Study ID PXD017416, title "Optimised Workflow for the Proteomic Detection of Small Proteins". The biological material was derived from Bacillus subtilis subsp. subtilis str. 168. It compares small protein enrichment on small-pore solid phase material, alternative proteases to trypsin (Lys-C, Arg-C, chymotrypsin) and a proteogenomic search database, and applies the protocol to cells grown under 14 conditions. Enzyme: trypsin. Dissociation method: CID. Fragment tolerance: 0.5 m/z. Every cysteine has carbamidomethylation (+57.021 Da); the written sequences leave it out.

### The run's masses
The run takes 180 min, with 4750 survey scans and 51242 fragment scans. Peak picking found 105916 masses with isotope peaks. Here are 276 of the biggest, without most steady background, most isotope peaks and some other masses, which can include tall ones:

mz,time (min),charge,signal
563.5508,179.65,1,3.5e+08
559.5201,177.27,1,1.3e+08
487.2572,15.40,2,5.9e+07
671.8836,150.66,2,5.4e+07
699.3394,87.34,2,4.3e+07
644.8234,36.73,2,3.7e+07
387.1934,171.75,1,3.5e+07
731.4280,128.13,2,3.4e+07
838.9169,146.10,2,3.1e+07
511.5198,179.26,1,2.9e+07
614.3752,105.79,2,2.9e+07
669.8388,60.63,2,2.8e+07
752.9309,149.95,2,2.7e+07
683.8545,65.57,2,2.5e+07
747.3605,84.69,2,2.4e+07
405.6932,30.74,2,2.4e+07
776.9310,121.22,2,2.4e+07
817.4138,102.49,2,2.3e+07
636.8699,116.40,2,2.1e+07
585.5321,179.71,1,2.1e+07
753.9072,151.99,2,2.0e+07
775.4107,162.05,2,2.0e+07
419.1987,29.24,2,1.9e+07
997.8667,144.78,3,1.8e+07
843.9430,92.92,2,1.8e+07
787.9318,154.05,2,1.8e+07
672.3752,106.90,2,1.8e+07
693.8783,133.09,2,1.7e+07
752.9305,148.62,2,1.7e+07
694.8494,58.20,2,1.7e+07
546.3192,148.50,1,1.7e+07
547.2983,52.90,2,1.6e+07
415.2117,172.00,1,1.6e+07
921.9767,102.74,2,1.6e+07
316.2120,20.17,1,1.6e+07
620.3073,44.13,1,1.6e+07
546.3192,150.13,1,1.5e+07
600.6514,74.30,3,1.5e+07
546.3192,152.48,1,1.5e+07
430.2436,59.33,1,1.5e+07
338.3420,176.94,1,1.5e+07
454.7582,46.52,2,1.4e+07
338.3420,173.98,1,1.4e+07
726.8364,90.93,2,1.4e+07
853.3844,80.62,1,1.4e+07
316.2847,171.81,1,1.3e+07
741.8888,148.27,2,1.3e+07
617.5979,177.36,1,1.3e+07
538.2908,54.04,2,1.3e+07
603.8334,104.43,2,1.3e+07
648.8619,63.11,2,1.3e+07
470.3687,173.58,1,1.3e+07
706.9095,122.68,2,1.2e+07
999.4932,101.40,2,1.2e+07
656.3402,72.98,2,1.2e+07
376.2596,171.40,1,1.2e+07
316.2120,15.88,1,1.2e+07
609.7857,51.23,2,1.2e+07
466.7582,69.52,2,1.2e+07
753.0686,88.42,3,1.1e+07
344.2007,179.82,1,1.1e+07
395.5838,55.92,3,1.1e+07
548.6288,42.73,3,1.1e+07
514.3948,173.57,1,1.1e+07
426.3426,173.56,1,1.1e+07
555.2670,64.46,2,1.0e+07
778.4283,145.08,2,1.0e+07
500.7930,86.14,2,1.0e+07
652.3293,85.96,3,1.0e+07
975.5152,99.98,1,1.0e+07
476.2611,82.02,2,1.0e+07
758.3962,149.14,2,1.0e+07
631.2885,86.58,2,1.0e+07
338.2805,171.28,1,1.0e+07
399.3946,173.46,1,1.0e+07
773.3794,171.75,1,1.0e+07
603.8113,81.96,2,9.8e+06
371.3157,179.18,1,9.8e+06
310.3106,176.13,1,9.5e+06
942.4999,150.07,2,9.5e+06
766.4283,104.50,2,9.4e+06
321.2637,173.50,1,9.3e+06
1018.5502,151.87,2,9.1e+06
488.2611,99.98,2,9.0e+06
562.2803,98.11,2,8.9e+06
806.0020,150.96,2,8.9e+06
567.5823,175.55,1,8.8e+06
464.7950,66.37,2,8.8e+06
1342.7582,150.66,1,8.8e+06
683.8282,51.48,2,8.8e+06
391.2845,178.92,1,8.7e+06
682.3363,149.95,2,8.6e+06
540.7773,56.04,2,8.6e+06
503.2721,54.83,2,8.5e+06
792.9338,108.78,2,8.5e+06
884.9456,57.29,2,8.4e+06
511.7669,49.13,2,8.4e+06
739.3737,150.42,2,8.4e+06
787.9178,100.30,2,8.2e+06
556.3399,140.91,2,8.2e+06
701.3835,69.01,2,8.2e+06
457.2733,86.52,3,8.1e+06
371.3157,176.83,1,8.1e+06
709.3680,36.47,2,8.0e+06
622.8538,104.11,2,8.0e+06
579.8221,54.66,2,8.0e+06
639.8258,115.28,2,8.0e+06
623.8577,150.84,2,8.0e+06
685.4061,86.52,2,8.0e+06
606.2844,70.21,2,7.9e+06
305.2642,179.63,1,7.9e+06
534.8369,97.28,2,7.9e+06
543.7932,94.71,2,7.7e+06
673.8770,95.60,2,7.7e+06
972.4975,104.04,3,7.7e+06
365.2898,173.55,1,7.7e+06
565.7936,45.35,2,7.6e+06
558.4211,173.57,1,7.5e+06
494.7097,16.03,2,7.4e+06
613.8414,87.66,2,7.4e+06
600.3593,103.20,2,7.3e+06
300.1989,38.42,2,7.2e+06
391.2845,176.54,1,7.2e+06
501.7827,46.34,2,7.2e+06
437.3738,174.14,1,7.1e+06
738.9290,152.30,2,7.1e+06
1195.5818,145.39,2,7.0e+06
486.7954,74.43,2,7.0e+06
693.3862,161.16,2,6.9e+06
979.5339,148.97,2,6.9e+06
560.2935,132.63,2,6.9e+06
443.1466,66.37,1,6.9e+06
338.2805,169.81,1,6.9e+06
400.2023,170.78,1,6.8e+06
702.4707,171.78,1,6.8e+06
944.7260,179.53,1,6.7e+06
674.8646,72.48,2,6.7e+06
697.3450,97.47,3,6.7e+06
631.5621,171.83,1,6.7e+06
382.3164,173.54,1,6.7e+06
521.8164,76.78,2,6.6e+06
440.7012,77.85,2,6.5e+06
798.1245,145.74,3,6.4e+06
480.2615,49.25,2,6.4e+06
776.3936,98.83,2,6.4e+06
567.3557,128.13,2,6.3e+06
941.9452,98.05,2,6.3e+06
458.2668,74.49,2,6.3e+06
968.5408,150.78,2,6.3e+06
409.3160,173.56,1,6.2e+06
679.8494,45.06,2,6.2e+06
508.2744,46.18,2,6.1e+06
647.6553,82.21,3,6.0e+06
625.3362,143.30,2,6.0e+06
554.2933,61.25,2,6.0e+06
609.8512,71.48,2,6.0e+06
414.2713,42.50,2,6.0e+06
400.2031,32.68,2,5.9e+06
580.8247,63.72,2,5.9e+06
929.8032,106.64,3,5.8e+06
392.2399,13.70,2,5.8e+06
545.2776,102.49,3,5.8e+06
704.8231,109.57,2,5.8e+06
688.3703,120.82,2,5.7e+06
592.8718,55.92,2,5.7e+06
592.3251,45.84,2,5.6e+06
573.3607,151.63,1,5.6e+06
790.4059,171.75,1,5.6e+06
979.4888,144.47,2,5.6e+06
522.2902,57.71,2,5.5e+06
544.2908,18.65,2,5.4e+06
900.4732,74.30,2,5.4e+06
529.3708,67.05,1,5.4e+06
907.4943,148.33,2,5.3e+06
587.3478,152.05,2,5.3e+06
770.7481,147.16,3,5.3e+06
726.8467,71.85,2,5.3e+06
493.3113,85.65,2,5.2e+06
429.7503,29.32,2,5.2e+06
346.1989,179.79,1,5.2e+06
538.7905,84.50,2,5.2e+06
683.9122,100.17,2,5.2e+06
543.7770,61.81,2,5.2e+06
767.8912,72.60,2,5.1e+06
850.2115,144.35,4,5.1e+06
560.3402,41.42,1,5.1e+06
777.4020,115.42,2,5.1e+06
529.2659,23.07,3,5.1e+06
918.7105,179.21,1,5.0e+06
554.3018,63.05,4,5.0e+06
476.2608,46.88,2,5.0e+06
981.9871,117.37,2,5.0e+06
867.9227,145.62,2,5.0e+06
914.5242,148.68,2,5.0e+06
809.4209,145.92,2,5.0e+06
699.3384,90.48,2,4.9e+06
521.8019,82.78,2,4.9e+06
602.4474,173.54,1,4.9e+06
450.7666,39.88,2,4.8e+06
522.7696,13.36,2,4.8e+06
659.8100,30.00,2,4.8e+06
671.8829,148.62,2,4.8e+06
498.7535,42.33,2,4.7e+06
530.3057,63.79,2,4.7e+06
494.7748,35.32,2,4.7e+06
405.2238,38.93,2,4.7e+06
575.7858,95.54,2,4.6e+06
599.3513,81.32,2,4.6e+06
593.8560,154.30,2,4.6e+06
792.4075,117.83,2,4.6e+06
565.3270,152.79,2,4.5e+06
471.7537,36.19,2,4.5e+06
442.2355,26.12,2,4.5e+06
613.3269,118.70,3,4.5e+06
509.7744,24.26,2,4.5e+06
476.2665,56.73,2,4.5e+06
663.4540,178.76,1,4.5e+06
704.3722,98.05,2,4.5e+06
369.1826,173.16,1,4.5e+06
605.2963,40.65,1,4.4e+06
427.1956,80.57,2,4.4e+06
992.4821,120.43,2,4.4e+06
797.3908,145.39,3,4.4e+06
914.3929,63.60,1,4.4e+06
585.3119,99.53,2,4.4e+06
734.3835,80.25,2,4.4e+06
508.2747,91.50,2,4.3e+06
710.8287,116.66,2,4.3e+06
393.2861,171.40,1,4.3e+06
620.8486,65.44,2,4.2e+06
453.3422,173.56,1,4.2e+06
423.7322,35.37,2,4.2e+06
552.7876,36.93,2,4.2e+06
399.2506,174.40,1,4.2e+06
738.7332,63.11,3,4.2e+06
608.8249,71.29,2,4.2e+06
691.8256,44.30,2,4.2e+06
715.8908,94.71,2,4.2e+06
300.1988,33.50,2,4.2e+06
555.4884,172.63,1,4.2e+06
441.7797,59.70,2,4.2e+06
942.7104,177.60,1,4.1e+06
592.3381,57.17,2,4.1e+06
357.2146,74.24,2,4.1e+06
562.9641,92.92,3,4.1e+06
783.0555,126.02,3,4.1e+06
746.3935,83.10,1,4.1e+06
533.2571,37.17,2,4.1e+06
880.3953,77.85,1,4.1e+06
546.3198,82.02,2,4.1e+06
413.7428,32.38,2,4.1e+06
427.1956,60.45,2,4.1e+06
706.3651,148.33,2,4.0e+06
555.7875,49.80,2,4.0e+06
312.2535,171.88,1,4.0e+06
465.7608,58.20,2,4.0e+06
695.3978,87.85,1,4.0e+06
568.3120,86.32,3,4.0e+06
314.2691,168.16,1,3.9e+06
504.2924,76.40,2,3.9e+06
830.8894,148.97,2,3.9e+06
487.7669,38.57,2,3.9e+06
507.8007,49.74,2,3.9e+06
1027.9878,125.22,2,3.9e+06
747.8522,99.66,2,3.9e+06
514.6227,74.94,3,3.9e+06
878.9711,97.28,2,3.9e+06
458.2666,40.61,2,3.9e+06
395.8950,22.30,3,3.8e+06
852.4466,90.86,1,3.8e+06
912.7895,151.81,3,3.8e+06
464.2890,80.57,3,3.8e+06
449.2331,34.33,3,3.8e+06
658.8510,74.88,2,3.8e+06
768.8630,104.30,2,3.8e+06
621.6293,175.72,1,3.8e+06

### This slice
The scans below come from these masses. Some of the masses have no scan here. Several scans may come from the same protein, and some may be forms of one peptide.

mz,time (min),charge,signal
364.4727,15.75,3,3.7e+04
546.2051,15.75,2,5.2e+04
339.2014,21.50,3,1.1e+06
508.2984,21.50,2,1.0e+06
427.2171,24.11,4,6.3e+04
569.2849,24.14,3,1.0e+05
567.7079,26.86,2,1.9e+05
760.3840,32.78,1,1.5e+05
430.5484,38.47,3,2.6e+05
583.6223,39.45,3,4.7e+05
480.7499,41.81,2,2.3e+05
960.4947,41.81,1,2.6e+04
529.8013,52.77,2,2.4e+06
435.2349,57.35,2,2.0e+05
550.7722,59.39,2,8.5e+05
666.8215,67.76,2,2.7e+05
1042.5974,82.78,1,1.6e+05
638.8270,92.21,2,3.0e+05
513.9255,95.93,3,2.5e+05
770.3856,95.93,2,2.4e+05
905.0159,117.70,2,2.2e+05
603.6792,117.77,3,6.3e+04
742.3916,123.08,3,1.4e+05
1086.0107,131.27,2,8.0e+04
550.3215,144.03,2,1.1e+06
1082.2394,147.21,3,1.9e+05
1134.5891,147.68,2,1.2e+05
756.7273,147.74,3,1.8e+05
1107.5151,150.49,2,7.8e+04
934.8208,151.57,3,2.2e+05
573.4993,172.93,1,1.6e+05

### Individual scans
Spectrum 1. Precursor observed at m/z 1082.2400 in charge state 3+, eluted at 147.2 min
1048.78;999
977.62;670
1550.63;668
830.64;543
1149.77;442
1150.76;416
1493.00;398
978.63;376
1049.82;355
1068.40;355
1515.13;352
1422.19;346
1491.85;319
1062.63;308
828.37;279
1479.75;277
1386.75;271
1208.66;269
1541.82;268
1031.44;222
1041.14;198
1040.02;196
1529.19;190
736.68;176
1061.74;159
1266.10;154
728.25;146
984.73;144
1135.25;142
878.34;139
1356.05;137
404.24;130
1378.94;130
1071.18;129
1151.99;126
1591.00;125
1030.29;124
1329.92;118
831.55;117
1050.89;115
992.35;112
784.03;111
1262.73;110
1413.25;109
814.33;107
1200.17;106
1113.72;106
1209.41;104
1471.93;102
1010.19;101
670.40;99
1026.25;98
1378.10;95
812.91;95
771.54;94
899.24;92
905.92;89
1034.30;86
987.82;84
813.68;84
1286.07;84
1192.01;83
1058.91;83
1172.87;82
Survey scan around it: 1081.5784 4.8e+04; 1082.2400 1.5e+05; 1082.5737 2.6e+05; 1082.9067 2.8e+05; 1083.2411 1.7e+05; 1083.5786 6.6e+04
Marked peaks: y10 or b19++ = 1048.78, y9 = 977.62, y8 = 830.64, y11 = 1149.77, y9 M+1 = 978.63, y14 = 1491.85, b15++ = 828.37, b12 = 1356.05, y4 = 404.24, y15 = 1591.00, b18++ = 992.35, y12 = 1262.73
First choice: LSGIEVNRK(carb)MLADLAVNDLTAFNQLADAAK 35%
From: Large ribosomal subunit protein bL20 (rplT, P55873), if the peptide is right

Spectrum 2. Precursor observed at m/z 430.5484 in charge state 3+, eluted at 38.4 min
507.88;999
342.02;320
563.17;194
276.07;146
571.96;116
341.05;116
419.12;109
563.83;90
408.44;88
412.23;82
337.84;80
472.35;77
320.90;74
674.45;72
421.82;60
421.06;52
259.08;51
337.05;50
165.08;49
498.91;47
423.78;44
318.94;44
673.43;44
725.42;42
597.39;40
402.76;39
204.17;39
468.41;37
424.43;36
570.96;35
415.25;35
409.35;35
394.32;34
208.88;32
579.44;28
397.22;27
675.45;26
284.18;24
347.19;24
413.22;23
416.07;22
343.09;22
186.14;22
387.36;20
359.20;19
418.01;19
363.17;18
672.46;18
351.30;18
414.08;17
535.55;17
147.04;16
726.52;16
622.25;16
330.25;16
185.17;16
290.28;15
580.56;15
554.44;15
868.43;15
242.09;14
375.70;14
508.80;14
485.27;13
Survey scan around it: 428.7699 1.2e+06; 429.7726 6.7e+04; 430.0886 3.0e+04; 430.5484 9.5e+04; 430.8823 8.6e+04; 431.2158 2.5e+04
Marked peaks: y10++ = 507.88, b2 = 276.07, y11++ = 571.96, y9++ = 472.35, y7 = 725.42, y5 = 597.39, y4 = 468.41, y5-H2O = 579.44, y3 = 397.22, y2 = 284.18, y7 M+1 = 726.52
First choice: FQASMGAEAIHK 99%
From: DNA-directed RNA polymerase subunit beta' (rpoC, P37871)

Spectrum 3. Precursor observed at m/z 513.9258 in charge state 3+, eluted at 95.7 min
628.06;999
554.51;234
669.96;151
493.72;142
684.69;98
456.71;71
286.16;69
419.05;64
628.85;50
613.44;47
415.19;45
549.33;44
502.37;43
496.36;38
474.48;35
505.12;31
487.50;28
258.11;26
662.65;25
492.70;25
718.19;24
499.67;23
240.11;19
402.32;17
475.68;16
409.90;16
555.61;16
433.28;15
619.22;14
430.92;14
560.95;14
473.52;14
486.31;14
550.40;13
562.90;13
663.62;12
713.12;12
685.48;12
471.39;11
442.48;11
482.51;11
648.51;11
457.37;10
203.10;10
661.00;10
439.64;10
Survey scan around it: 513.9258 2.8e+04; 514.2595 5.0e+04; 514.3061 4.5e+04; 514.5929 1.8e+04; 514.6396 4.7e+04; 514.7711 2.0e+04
Marked peaks: y10++ = 628.06, y9++ = 554.51, y11++ = 684.69, b3 = 286.16, b4-H2O = 415.19, y5 = 549.33, b8++ = 496.36, y8++ = 474.48, a3 = 258.11, y5 M+1 = 550.40
First choice: DGLFCERIFGPTK 99%
From: DNA-directed RNA polymerase subunit beta' (rpoC, P37871)

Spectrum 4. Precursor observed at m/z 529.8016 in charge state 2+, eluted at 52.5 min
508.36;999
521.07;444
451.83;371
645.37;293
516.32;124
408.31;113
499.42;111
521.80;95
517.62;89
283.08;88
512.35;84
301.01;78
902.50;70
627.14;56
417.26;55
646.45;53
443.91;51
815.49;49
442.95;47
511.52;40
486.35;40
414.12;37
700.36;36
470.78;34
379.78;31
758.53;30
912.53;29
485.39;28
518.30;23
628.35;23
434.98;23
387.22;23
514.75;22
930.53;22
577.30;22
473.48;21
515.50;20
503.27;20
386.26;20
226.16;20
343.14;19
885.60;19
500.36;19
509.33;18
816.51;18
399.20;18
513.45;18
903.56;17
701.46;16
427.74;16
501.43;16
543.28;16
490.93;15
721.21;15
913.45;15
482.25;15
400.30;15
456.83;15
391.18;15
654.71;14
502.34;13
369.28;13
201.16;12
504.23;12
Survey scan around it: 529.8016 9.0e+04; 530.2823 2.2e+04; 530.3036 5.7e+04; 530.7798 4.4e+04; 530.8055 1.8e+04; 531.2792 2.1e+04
Marked peaks: prec-H2O++ = 521.07, y8++ = 451.83, y5 = 645.37, y4 = 516.32, y7++ = 408.31, b3-H2O = 283.08, b3 = 301.01, y8 = 902.50, y3 = 417.26, y5 M+1 = 646.45, y7 = 815.49, b4 = 414.12, y6++ = 379.78, y6 = 758.53, b8 = 912.53, y7 M+1 = 816.51, y8 M+1 = 903.56, b8 M+1 = 913.45
First choice: (carb)-LSGIEVNRK 90%
From: Large ribosomal subunit protein bL20 (rplT, P55873)

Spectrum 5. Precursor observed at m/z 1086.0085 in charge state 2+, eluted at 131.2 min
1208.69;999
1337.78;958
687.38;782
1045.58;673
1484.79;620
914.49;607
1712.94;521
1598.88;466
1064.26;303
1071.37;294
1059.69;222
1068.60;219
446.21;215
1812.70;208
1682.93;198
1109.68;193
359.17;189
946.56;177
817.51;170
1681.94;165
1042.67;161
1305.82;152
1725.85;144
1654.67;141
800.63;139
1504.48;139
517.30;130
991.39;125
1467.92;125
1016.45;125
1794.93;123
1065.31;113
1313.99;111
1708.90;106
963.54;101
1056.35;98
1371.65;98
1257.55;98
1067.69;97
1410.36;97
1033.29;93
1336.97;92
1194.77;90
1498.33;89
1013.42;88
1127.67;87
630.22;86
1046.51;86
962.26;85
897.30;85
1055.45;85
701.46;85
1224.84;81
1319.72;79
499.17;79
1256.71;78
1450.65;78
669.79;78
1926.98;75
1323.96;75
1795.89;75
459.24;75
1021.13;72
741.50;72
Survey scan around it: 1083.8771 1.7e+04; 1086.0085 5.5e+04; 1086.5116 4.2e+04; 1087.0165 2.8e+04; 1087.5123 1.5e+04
Marked peaks: y11 = 1208.69, y12 = 1337.78, y7 or b6 = 687.38, y10 = 1045.58, y13 = 1484.79, y9 = 914.49, y15 = 1712.94, y14 = 1598.88, y4 = 446.21, b16 = 1812.70, y3 = 359.17, b8-NH3 = 946.56, b7-NH3 = 817.51, b15 = 1725.85, b14 = 1654.67, y8 = 800.63, y5 = 517.30, b16-H2O or y16-NH3 = 1794.93, b15-NH3 = 1708.90, b8 = 963.54, b11 = 1371.65, b10 = 1257.55, y6 = 630.22, y10 M+1 = 1046.51, y12-H2O = 1319.72, y5-H2O = 499.17, y12++ = 669.79, y17 = 1926.98, b4 = 459.24
First choice: MLDVNNFEYMNIGLASPDK 99%
From: DNA-directed RNA polymerase subunit beta' (rpoC, P37871)

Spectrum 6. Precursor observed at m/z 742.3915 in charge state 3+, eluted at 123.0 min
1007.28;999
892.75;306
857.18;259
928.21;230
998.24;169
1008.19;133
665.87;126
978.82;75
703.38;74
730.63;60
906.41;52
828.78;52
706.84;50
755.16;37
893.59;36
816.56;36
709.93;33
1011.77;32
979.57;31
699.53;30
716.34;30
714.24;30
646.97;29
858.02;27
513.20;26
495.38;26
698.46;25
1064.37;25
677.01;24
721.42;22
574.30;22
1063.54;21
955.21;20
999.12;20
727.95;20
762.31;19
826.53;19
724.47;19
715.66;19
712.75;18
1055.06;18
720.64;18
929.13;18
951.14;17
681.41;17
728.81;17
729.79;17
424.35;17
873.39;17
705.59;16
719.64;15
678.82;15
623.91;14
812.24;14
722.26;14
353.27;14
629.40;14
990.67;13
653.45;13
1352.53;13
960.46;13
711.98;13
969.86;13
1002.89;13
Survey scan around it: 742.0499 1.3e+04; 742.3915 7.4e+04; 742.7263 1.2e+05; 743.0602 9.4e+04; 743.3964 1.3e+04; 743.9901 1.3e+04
Marked peaks: y18++ = 1007.28, y15++ = 892.75, y14++ = 857.18, y16++ = 928.21, y18-H2O++ = 998.24, y18-H2O+++ = 665.87, y17++ = 978.82, y6 = 703.38, y13++ = 828.78, y12++ = 755.16, y7 = 816.56, b18++ = 1011.77, b8-H2O = 699.53, b6 = 513.20, b6-H2O = 495.38, y11++ = 677.01, y5 = 574.30, y19++ = 1063.54, b17++ = 955.21
First choice: VIGTAAGFRPFEYLEEQIGK 99%
From: Putative phosphatase YhcW (yhcW, P54607)

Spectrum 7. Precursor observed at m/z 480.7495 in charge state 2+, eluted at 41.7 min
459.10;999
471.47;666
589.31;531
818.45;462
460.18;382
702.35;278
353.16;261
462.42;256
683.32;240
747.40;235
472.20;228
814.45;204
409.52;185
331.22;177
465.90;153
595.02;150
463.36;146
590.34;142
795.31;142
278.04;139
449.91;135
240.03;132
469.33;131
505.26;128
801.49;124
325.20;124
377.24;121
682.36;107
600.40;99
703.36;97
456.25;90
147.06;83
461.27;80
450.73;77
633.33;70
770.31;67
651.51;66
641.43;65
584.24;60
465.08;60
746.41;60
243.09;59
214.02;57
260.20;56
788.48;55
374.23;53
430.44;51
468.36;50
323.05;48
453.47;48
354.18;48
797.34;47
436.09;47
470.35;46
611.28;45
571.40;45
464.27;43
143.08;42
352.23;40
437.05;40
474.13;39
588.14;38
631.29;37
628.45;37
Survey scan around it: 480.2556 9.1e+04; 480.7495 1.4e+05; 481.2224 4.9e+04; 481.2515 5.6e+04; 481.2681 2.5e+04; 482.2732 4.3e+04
Marked peaks: prec-H2O++ = 471.47, y7 = 818.45, b6 = 683.32, y6 = 747.40, b7 = 814.45, y2 = 278.04, y4 = 505.26, y3 = 377.24, b4 = 456.25, y1 = 147.06, y5 = 633.33, b5 = 584.24, b2 = 214.02, y2-H2O = 260.20, y6++ = 374.23, b7-NH3 = 797.34, b1 = 143.08
First choice: (carb)-VANQQVMK 85%
From: Large ribosomal subunit protein bL20 (rplT, P55873)

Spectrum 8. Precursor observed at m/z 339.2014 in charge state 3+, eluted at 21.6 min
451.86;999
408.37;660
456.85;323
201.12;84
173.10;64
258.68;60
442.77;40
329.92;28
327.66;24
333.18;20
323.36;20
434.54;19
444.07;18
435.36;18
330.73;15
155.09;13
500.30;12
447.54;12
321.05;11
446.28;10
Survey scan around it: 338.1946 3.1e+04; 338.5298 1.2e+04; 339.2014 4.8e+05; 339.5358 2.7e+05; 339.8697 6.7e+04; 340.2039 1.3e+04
Marked peaks: y8++ = 451.86, y7++ = 408.37, b2 = 201.12, y4++ = 258.68, y8-H2O++ = 442.77, y5++ = 323.36
First choice: LSGIEVNRK 99%
From: Large ribosomal subunit protein bL20 (rplT, P55873)

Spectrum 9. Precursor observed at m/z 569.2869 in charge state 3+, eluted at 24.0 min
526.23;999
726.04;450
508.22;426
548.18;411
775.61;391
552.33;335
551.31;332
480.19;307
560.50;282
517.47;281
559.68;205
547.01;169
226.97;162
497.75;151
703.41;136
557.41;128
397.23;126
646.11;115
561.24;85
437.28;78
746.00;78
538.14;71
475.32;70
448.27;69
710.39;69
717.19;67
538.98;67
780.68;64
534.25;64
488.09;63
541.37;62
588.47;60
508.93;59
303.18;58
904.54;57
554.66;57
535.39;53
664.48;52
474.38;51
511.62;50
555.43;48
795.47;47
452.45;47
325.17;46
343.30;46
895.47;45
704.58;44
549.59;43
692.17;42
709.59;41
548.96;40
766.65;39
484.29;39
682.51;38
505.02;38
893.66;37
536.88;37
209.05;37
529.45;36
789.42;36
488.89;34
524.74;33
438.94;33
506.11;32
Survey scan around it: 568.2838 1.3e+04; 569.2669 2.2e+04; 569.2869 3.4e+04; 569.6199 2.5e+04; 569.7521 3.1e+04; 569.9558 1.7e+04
Marked peaks: y12++ = 726.04, y13++ = 775.61, y13+++ = 517.47, y6 = 703.41, y5-NH3 = 557.41, y11++ = 646.11, y4 = 475.32, y10++ = 588.47, y6 M+1 = 704.58
First choice: GVVCDRCGVEVTRAK 99%
From: DNA-directed RNA polymerase subunit beta' (rpoC, P37871)

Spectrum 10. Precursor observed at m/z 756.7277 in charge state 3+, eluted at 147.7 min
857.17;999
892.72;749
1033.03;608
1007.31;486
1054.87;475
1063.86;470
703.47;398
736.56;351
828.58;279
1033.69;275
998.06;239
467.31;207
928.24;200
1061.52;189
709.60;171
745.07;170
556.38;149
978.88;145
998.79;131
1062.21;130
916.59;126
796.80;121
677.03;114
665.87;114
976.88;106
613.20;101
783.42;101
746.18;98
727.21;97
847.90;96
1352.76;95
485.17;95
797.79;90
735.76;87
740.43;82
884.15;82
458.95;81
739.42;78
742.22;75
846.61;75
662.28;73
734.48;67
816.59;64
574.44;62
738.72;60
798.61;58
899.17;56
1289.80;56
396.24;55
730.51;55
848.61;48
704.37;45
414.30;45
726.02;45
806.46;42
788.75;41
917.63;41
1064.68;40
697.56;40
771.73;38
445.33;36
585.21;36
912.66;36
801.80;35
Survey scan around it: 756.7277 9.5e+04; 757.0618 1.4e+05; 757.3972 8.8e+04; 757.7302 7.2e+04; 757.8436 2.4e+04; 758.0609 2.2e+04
Against scan 6, the neutral mass is about 43.01 Da heavier. Recurring here: scan 6's y11++, y13++, y14++, y15++, y16++, y17++, y18++ and y19++. Shifted by that mass, divided by the ion's charge: that scan's b6 to 556.38, b17++ to 976.88, b18++ to 1033.03.
Marked peaks: y14++ = 857.17, y15++ = 892.72, b18++ = 1033.03, y18++ = 1007.31, y19++ = 1063.86, y6 = 703.47, y13++ = 828.58, y18-H2O++ = 998.06, b5-H2O = 467.31, y16++ = 928.24, b19++ = 1061.52, y19+++ = 709.60, b6 = 556.38, y17++ = 978.88, b9 = 916.59, y11++ = 677.03, b17++ = 976.88, b7 or y16-H2O+++ = 613.20, b14++ = 783.42, b13++ = 727.21, b15++ or y14-H2O++ = 847.90, y11 = 1352.76, b5 = 485.17, b9++ = 458.95, y7 = 816.59, y5 = 574.44, b12 = 1289.80, b4-H2O = 396.24, y6 M+1 = 704.37, b4 = 414.30, b9 M+1 = 917.63, y4 = 445.33, b16++ = 912.66
First choice: (carb)-VIGTAAGFRPFEYLEEQIGK 90%
From: Putative phosphatase YhcW (yhcW, P54607)

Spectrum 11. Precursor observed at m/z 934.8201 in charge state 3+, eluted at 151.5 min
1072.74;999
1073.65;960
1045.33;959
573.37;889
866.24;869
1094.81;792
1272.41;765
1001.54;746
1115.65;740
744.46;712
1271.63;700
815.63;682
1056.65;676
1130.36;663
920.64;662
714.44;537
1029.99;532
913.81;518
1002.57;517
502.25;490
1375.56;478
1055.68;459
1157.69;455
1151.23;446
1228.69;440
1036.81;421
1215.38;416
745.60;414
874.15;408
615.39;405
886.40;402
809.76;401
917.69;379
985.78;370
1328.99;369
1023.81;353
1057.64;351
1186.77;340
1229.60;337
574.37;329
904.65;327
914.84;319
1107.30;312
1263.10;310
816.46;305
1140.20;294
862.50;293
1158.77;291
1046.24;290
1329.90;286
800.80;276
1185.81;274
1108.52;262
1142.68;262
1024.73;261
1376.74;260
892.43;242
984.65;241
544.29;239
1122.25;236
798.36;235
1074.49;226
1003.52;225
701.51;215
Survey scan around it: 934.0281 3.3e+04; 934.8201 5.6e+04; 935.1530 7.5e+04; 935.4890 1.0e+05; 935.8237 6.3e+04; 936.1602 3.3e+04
Marked peaks: y10 = 1072.74, y19++ = 1045.33, y5 = 573.37, b16++ = 866.24, y20++ = 1094.81, y9 = 1001.54, b21++ = 1115.65, y6 = 744.46, b24++ = 1271.63, y7 = 815.63, b10 = 1056.65, y21++ = 1130.36, b7 or y13++ = 714.44, b20++ = 1029.99, y9 M+1 = 1002.57, y4 = 502.25, b11 = 1157.69, b22++ = 1151.23, b12 = 1228.69, b23++ = 1215.38, y16++ = 874.15, b6 = 615.39, y8 = 886.40, b15++ = 809.76, b25++ = 1328.99, b10 M+1 = 1057.64, y22++ = 1186.77, b12 M+1 = 1229.60, y5 M+1 = 574.37, y7 M+1 = 816.46, b11 M+1 = 1158.77, y11 = 1185.81, b17-H2O++ = 892.43, y9-NH3 = 984.65, b5 = 544.29, y7-NH3 = 798.36
First choice: MLADLAVNDLTAFNQLADAAK(carb)AQLNK 90%
From: Large ribosomal subunit protein bL20 (rplT, P55873)

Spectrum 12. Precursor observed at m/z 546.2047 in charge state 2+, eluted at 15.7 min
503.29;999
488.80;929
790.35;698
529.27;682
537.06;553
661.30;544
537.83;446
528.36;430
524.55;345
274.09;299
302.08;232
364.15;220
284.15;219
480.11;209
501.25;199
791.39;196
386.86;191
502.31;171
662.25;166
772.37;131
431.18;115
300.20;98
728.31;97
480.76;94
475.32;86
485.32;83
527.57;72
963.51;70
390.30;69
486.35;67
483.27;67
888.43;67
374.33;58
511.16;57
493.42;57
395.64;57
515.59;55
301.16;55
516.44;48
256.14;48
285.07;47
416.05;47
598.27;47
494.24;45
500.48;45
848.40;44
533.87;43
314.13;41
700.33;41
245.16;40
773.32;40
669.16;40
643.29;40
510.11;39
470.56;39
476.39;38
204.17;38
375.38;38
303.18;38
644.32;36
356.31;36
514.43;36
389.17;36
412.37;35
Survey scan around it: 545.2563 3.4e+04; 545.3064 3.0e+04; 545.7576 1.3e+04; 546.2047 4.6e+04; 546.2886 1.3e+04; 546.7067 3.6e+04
Marked peaks: y7++ = 488.80, y6 = 790.35, prec-H2O++ = 537.06, y5 = 661.30, a2 = 274.09, b2 = 302.08, y3 = 364.15, b2-H2O = 284.15, y4 = 501.25, y6 M+1 = 791.39, y6-H2O++ = 386.86, y5 M+1 = 662.25, y6-H2O = 772.37, b3 = 431.18, b5 = 728.31, y4-H2O = 483.27, b6 = 888.43, y6++ = 395.64, y5-H2O = 643.29, y2 = 204.17
First choice: DWECHCGK 99%
From: DNA-directed RNA polymerase subunit beta' (rpoC, P37871)

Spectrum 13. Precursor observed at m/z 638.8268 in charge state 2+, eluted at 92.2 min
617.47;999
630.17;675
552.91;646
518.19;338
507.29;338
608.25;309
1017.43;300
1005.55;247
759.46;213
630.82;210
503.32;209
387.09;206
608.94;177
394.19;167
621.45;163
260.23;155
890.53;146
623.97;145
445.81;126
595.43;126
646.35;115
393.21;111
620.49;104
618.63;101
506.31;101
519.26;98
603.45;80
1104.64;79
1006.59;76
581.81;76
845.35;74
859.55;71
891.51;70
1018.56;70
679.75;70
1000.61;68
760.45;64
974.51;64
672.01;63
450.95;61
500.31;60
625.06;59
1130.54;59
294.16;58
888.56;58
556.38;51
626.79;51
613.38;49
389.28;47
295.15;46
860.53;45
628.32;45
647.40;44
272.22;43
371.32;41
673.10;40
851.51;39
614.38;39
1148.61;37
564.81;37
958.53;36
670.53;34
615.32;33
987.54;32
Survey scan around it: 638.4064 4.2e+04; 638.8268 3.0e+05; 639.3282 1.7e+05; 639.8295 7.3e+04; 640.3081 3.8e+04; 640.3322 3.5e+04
Marked peaks: prec-H2O++ = 630.17, y9++ = 552.91, b4 or y4 = 518.19, b8 = 1017.43, y8 = 1005.55, y6 = 759.46, y8++ = 503.32, b3 = 387.09, y2 = 260.23, y7 = 890.53, y7++ = 445.81, y5 = 646.35, y9 = 1104.64, y8 M+1 = 1006.59, y7 M+1 = 891.51, b8 M+1 = 1018.56, y6 M+1 = 760.45, b9 = 1130.54, b5-H2O = 613.38, y3 = 389.28, y5-H2O = 628.32, y5 M+1 = 647.40, b2 = 272.22, y8-H2O = 987.54
First choice: (carb)-EVDMLKEELK 90%
From: DNA-directed RNA polymerase subunit beta' (rpoC, P37871)

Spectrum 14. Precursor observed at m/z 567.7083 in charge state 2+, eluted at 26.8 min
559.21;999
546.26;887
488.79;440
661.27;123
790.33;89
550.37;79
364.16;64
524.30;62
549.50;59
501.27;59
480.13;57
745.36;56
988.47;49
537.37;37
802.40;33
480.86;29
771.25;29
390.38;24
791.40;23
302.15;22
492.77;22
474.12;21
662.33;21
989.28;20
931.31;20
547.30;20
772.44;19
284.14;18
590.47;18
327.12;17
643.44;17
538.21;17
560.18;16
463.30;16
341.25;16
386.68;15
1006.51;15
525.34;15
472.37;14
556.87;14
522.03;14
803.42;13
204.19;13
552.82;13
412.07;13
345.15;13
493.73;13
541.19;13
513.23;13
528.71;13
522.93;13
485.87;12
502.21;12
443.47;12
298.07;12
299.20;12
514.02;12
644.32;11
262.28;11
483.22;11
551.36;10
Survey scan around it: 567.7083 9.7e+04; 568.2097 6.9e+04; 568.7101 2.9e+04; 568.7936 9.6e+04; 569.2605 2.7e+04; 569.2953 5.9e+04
Against scan 12, the neutral mass is about 43.01 Da heavier. The peaks in common include that scan's y3, y4, y5, y6 and y7++. Moved by the same mass: that scan's b3 to 474.12, b5 to 771.25, b6 to 931.31.
Marked peaks: y7++ = 488.79, y5 = 661.27, y6 = 790.33, y3 = 364.16, y4 = 501.27, b7 = 988.47, b5 = 771.25, y6 M+1 = 791.40, b3 = 474.12, y5 M+1 = 662.33, b7 M+1 = 989.28, b6 = 931.31, y4 M+1 = 502.21
First choice: (carb)-DWECHCGK 85%
From: DNA-directed RNA polymerase subunit beta' (rpoC, P37871)

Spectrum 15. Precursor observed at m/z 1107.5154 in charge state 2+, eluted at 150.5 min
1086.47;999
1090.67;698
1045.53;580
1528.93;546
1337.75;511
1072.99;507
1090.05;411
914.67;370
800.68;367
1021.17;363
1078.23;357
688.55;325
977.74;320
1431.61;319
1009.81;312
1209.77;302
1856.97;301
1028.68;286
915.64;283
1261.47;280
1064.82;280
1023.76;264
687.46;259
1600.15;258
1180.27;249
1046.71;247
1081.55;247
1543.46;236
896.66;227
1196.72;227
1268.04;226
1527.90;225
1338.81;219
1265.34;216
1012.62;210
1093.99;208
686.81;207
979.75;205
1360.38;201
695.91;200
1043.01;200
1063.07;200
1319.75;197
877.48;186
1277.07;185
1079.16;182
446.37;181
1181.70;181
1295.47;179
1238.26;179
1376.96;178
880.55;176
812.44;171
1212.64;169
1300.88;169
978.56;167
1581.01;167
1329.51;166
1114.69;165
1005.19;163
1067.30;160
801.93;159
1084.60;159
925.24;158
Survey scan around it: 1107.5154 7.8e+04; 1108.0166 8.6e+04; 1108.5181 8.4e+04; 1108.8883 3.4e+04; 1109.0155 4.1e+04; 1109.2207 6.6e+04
Marked peaks: y10 = 1045.53, y12 = 1337.75, y9 = 914.67, y8 = 800.68, y10-NH3 = 1028.68, y7 = 687.46, y10 M+1 = 1046.71, y9-H2O = 896.66, b12 = 1527.90, y12 M+1 = 1338.81, y12-H2O = 1319.75, b7 = 877.48, y4 = 446.37
First choice: (carb)-MLDVNNFEYMNIGLASPDK 30%
From: DNA-directed RNA polymerase subunit beta' (rpoC, P37871), if the peptide is right

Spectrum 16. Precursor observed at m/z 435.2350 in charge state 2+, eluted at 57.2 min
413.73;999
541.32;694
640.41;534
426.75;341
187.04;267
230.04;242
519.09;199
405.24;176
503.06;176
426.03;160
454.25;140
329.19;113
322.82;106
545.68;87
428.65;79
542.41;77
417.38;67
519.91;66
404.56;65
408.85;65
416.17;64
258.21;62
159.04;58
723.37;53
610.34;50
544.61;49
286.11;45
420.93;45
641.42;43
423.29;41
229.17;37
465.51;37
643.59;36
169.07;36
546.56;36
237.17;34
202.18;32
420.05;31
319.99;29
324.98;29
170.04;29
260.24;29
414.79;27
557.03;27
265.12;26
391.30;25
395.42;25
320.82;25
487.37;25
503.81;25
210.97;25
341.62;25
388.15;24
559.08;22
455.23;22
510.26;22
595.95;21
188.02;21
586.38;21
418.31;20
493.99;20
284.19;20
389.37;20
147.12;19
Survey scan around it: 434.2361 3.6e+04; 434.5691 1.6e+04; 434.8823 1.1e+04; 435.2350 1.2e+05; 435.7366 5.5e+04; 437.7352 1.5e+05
Marked peaks: y5 = 541.32, y6 = 640.41, b1 = 230.04, prec-H2O++ = 426.03, y4 = 454.25, b2 = 329.19, y5 M+1 = 542.41, b3 = 416.17, imm. W = 159.04, b6 = 723.37, b5 = 610.34, y6 M+1 = 641.42, a1 = 202.18, y2 = 260.24, a3 = 388.15, y1 = 147.12
First choice: (carb)-WVSGHLK 90%
From: Putative phosphatase YhcW (yhcW, P54607)

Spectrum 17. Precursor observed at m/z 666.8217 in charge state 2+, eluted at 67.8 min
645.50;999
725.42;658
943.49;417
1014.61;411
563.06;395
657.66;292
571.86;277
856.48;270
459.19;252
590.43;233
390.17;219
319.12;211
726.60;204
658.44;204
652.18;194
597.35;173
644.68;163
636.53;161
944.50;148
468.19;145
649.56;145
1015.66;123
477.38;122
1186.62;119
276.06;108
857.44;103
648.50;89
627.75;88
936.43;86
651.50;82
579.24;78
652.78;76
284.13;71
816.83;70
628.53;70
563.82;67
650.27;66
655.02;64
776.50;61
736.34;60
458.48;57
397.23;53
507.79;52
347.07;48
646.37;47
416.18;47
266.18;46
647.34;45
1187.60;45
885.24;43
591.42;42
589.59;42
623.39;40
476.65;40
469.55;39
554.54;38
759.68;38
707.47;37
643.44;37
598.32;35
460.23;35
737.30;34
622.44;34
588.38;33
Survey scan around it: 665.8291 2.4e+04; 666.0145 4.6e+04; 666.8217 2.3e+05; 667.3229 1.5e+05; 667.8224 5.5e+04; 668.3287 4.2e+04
Compared with scan 2, the neutral mass is about 43.01 Da heavier. Shared peaks include that scan's y2, y3, y4, y5, y7, y10++ and y11++. Moved by the same mass: that scan's b2 to 319.12.
Marked peaks: y7 = 725.42, y9 = 943.49, y10 = 1014.61, y11-H2O++ = 563.06, prec-H2O++ = 657.66, y11++ = 571.86, y8 = 856.48, b4-H2O = 459.19, b3 = 390.17, b2 = 319.12, y7 M+1 = 726.60, y5 = 597.35, y9 M+1 = 944.50, y4 = 468.19, y10 M+1 = 1015.66, b4 = 477.38, b11 = 1186.62, y8 M+1 = 857.44, b9 = 936.43, y2 = 284.13, b7 = 736.34, y3 = 397.23, y10++ = 507.79, y2-H2O = 266.18, b11 M+1 = 1187.60, y7-H2O = 707.47, y5 M+1 = 598.32, b7 M+1 = 737.30
First choice: (carb)-FQASMGAEAIHK 85%
From: DNA-directed RNA polymerase subunit beta' (rpoC, P37871)

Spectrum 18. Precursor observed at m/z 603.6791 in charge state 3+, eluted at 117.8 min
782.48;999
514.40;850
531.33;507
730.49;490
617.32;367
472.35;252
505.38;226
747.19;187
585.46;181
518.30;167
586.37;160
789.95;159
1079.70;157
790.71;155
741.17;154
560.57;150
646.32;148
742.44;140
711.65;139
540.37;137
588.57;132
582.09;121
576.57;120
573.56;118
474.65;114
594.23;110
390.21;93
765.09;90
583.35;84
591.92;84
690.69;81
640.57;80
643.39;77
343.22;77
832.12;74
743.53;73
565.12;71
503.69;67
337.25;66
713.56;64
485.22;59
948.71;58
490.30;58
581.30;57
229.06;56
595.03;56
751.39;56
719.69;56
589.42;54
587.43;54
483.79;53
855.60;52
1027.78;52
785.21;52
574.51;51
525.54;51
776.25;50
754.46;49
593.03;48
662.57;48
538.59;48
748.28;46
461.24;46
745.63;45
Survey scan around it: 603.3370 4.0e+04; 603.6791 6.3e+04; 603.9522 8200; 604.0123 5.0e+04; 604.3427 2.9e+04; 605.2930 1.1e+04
Marked peaks: b7 = 782.48, y9++ = 514.40, b10-H2O++ = 531.33, y6 = 730.49, y5 = 617.32, y9-H2O++ = 505.38, y4 = 518.30, b10 = 1079.70, b12++ = 646.32, b10++ = 540.37, y3 = 390.21, b15++ = 832.12, b9++ = 483.79, a7 = 754.46
First choice: (carb)-RLLDLGAPSIIVQNEK 75%
From: DNA-directed RNA polymerase subunit beta' (rpoC, P37871), if the peptide is right

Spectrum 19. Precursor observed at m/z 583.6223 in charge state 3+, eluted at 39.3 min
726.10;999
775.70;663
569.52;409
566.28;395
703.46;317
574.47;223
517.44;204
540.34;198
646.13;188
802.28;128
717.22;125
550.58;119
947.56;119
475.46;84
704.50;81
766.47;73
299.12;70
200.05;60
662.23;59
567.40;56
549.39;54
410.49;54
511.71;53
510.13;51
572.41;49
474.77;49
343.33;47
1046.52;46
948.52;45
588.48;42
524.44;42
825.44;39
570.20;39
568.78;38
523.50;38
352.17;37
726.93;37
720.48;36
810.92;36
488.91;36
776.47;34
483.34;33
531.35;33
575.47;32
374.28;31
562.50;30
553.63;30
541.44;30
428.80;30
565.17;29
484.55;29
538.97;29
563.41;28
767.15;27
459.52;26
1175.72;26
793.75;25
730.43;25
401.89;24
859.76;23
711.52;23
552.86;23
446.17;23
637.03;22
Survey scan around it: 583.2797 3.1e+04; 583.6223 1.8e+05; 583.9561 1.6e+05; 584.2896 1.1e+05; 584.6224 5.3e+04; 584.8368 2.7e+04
Against scan 9, this peptide measures about 43.01 Da heavier. The peaks in common include that scan's y4, y6, y11++, y12++, y13++ and y13+++.
Marked peaks: y12++ = 726.10, y13++ = 775.70, y6 = 703.46, y5 = 574.47, y13+++ = 517.44, y11++ = 646.13, b14++ = 802.28, y12-H2O++ or y12-NH3++ = 717.22, y14+++ = 550.58, b8 = 947.56, y4 = 475.46, y6 M+1 = 704.50, b3 = 299.12, b9 = 1046.52, b8 M+1 = 948.52, y5 M+1 = 575.47, y3 = 374.28, b6 = 730.43, y7++ = 401.89, y8 = 859.76
First choice: (carb)-GVVCDRCGVEVTRAK 85%
From: DNA-directed RNA polymerase subunit beta' (rpoC, P37871)

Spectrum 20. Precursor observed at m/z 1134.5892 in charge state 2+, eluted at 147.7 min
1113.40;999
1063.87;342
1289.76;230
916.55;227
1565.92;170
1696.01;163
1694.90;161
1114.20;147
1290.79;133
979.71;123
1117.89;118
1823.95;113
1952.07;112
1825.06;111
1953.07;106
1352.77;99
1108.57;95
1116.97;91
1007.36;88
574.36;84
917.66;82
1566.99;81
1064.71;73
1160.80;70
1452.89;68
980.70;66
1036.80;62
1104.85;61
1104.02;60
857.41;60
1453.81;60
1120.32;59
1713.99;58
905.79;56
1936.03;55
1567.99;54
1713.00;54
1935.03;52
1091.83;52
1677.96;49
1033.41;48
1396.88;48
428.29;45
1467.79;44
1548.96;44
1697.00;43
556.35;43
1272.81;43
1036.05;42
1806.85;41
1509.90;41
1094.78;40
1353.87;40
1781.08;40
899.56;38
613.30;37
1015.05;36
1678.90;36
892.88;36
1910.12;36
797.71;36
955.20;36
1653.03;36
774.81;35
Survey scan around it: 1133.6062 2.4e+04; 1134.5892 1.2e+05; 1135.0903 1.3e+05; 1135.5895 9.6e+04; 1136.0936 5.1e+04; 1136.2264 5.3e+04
Same neutral mass as scan 10, at another charge and at about the same time. The peaks in common include that scan's b9, b12, y5, y11, y18++ and y19++.
Marked peaks: y19++ = 1063.87, b12 = 1289.76, b9 = 916.55, b14 = 1565.92, b15 M+1 = 1696.01, b15 = 1694.90, b12 M+1 = 1290.79, y8 = 979.71, b16 = 1823.95, b17 = 1952.07, b16 M+1 = 1825.06, b17 M+1 = 1953.07, y11 = 1352.77, y9 = 1108.57, y18++ = 1007.36, y5 = 574.36, b9 M+1 = 917.66, b14 M+1 = 1566.99, b11 = 1160.80, b13 = 1452.89, y8 M+1 = 980.70, b13 M+1 = 1453.81, y14 M+1 = 1713.99, b17-NH3 M+1 = 1936.03, y14 = 1713.00, b17-NH3 = 1935.03, b15-NH3 = 1677.96, y4-NH3 = 428.29, b14-NH3 = 1548.96, b12-NH3 = 1272.81, y11 M+1 = 1353.87, b9-NH3 = 899.56, b7 = 613.30, b15-NH3 M+1 = 1678.90
First choice: (carb)-VIGTAAGFRPFEYLEEQIGK 90%
From: Putative phosphatase YhcW (yhcW, P54607)

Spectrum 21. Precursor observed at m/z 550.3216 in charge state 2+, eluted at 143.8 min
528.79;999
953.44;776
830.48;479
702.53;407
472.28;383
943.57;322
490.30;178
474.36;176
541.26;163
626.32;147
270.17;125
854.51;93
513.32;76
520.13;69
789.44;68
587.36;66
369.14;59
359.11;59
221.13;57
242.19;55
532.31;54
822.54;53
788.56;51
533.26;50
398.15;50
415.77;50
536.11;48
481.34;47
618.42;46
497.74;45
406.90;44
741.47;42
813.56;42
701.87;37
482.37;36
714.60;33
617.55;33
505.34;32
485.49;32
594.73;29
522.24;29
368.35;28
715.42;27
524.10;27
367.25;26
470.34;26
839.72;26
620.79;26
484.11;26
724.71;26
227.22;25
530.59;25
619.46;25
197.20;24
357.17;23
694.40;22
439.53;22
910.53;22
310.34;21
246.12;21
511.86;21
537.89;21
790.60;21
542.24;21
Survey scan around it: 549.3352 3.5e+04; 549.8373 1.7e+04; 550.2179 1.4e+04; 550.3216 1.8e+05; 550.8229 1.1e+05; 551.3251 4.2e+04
Marked peaks: b8 = 953.44, y7 = 830.48, y6 = 702.53, y8++ = 472.28, y8 = 943.57, y4 = 474.36, prec-H2O++ = 541.26, b5 = 626.32, b2 = 270.17, b7 = 854.51, b4 = 513.32, y5 = 587.36, a2 = 242.19, b3 = 398.15, b6 = 741.47, y2 = 246.12
First choice: (carb)-LLQDIDLVK 90%
From: DNA-directed RNA polymerase subunit beta' (rpoC, P37871)

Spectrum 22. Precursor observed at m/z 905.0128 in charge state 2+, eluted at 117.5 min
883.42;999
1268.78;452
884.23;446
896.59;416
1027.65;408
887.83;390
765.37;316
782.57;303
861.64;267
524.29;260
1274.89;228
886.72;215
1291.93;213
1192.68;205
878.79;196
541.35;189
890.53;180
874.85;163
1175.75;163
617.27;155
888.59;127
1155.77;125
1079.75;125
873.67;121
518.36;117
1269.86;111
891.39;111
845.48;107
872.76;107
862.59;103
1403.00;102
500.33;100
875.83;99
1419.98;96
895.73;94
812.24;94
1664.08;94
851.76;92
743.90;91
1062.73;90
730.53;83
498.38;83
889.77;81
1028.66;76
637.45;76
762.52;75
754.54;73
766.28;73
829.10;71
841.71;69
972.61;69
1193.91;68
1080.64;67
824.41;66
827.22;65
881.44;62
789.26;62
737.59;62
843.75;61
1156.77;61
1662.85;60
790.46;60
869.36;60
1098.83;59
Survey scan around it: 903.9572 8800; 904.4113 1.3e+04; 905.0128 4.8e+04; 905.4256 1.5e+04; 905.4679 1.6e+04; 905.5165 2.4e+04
Marked peaks: y12 = 1268.78, y9 = 1027.65, b7 = 782.57, b8-H2O = 861.64, b4-NH3 = 524.29, b12-NH3 = 1274.89, b12 = 1291.93, b11 = 1192.68, b4 = 541.35, b11-NH3 = 1175.75, y5 = 617.27, y11 = 1155.77, b10 = 1079.75, y4 = 518.36, y12 M+1 = 1269.86, y4-H2O = 500.33, b13 = 1419.98, b10-NH3 = 1062.73, y6 = 730.53, y9 M+1 = 1028.66, b5-NH3 = 637.45, a7 = 754.54, y7 = 843.75, y11 M+1 = 1156.77, b15 = 1662.85, y10 = 1098.83
First choice: (carb)-RLLDLGAPSIIVQNEK 80%
From: DNA-directed RNA polymerase subunit beta' (rpoC, P37871), if the peptide is right

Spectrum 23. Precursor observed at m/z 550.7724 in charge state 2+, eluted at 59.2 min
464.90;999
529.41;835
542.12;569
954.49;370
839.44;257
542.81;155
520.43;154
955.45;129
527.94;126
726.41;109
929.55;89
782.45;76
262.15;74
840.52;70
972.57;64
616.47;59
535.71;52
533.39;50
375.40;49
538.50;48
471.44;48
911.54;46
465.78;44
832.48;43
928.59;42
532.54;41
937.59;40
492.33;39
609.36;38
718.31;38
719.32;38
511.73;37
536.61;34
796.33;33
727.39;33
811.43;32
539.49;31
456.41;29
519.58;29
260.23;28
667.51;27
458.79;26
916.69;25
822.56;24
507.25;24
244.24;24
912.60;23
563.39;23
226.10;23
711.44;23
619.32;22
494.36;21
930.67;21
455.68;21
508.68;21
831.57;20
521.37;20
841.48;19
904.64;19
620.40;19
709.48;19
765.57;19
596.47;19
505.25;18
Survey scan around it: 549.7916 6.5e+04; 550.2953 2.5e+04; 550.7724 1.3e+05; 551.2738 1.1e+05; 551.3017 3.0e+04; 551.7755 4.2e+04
Marked peaks: y7++ = 464.90, prec-H2O++ = 542.12, b7 = 954.49, b6 = 839.44, y4-H2O = 520.43, b7 M+1 = 955.45, b5 = 726.41, y2 = 262.15, b6 M+1 = 840.52, y3 = 375.40, y7-NH3 = 911.54, y7 = 928.59, b3 = 492.33, y5 = 609.36, b5 M+1 = 727.39, y2-H2O = 244.24, y7-NH3 M+1 = 912.60, b4 = 563.39
First choice: (carb)-EYRAYLDK 85%
From: DNA-directed RNA polymerase subunit beta' (rpoC, P37871)

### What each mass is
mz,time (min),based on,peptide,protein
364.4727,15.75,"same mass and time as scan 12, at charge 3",DWECHCGK,rpoC
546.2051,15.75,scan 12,DWECHCGK,rpoC
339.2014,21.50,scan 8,LSGIEVNRK,rplT
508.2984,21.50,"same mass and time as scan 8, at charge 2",LSGIEVNRK,rplT
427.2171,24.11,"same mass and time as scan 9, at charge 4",GVVCDRCGVEVTRAK,rpoC
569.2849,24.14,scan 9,GVVCDRCGVEVTRAK,rpoC
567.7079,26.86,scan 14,(carb)-DWECHCGK,rpoC
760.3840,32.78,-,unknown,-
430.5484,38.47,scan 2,FQASMGAEAIHK,rpoC
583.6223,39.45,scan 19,(carb)-GVVCDRCGVEVTRAK,rpoC
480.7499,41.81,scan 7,(carb)-VANQQVMK,rplT
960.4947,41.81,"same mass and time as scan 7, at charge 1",(carb)-VANQQVMK,rplT
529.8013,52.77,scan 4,(carb)-LSGIEVNRK,rplT
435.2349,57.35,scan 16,(carb)-WVSGHLK,yhcW
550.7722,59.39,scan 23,(carb)-EYRAYLDK,rpoC
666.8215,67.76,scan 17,(carb)-FQASMGAEAIHK,rpoC
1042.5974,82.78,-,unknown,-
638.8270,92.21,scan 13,(carb)-EVDMLKEELK,rpoC
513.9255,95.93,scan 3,DGLFCERIFGPTK,rpoC
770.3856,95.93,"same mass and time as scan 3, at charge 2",DGLFCERIFGPTK,rpoC
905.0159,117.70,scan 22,(carb)-RLLDLGAPSIIVQNEK (uncertain),"rpoC, if the peptide is right"
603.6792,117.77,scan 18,(carb)-RLLDLGAPSIIVQNEK (uncertain),"rpoC, if the peptide is right"
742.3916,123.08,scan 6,VIGTAAGFRPFEYLEEQIGK,yhcW
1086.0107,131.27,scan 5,MLDVNNFEYMNIGLASPDK,rpoC
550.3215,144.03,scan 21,(carb)-LLQDIDLVK,rpoC
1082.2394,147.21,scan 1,LSGIEVNRK(carb)MLADLAVNDLTAFNQLADAAK (only a guess),"rplT, if the peptide is right"
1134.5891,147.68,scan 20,(carb)-VIGTAAGFRPFEYLEEQIGK,yhcW
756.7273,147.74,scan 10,(carb)-VIGTAAGFRPFEYLEEQIGK,yhcW
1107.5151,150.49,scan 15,(carb)-MLDVNNFEYMNIGLASPDK (only a guess),"rpoC, if the peptide is right"
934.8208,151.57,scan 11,MLADLAVNDLTAFNQLADAAK(carb)AQLNK,rplT
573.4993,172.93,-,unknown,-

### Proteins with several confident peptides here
- Scans 2, 3, 5, 9, 12, 13, 14, 17, 19, 21 and 23: 8 peptides of DNA-directed RNA polymerase subunit beta' (rpoC, P37871). These scans cover residues 1-19, 44-64, 72-86, 154-161 and 166-196 of its 1199 residues. Scans 15, 18 and 22 may belong here too.
- Scans 4, 7, 8 and 11: 3 peptides of Large ribosomal subunit protein bL20 (rplT, P55873). These scans cover residues 34-41 and 85-119 of its 119 residues. Scan 1 may belong here too.
- Scans 6, 10, 16 and 20: 2 peptides of Putative phosphatase YhcW (yhcW, P54607). These scans cover residues 43-62 and 114-120 of its 220 residues.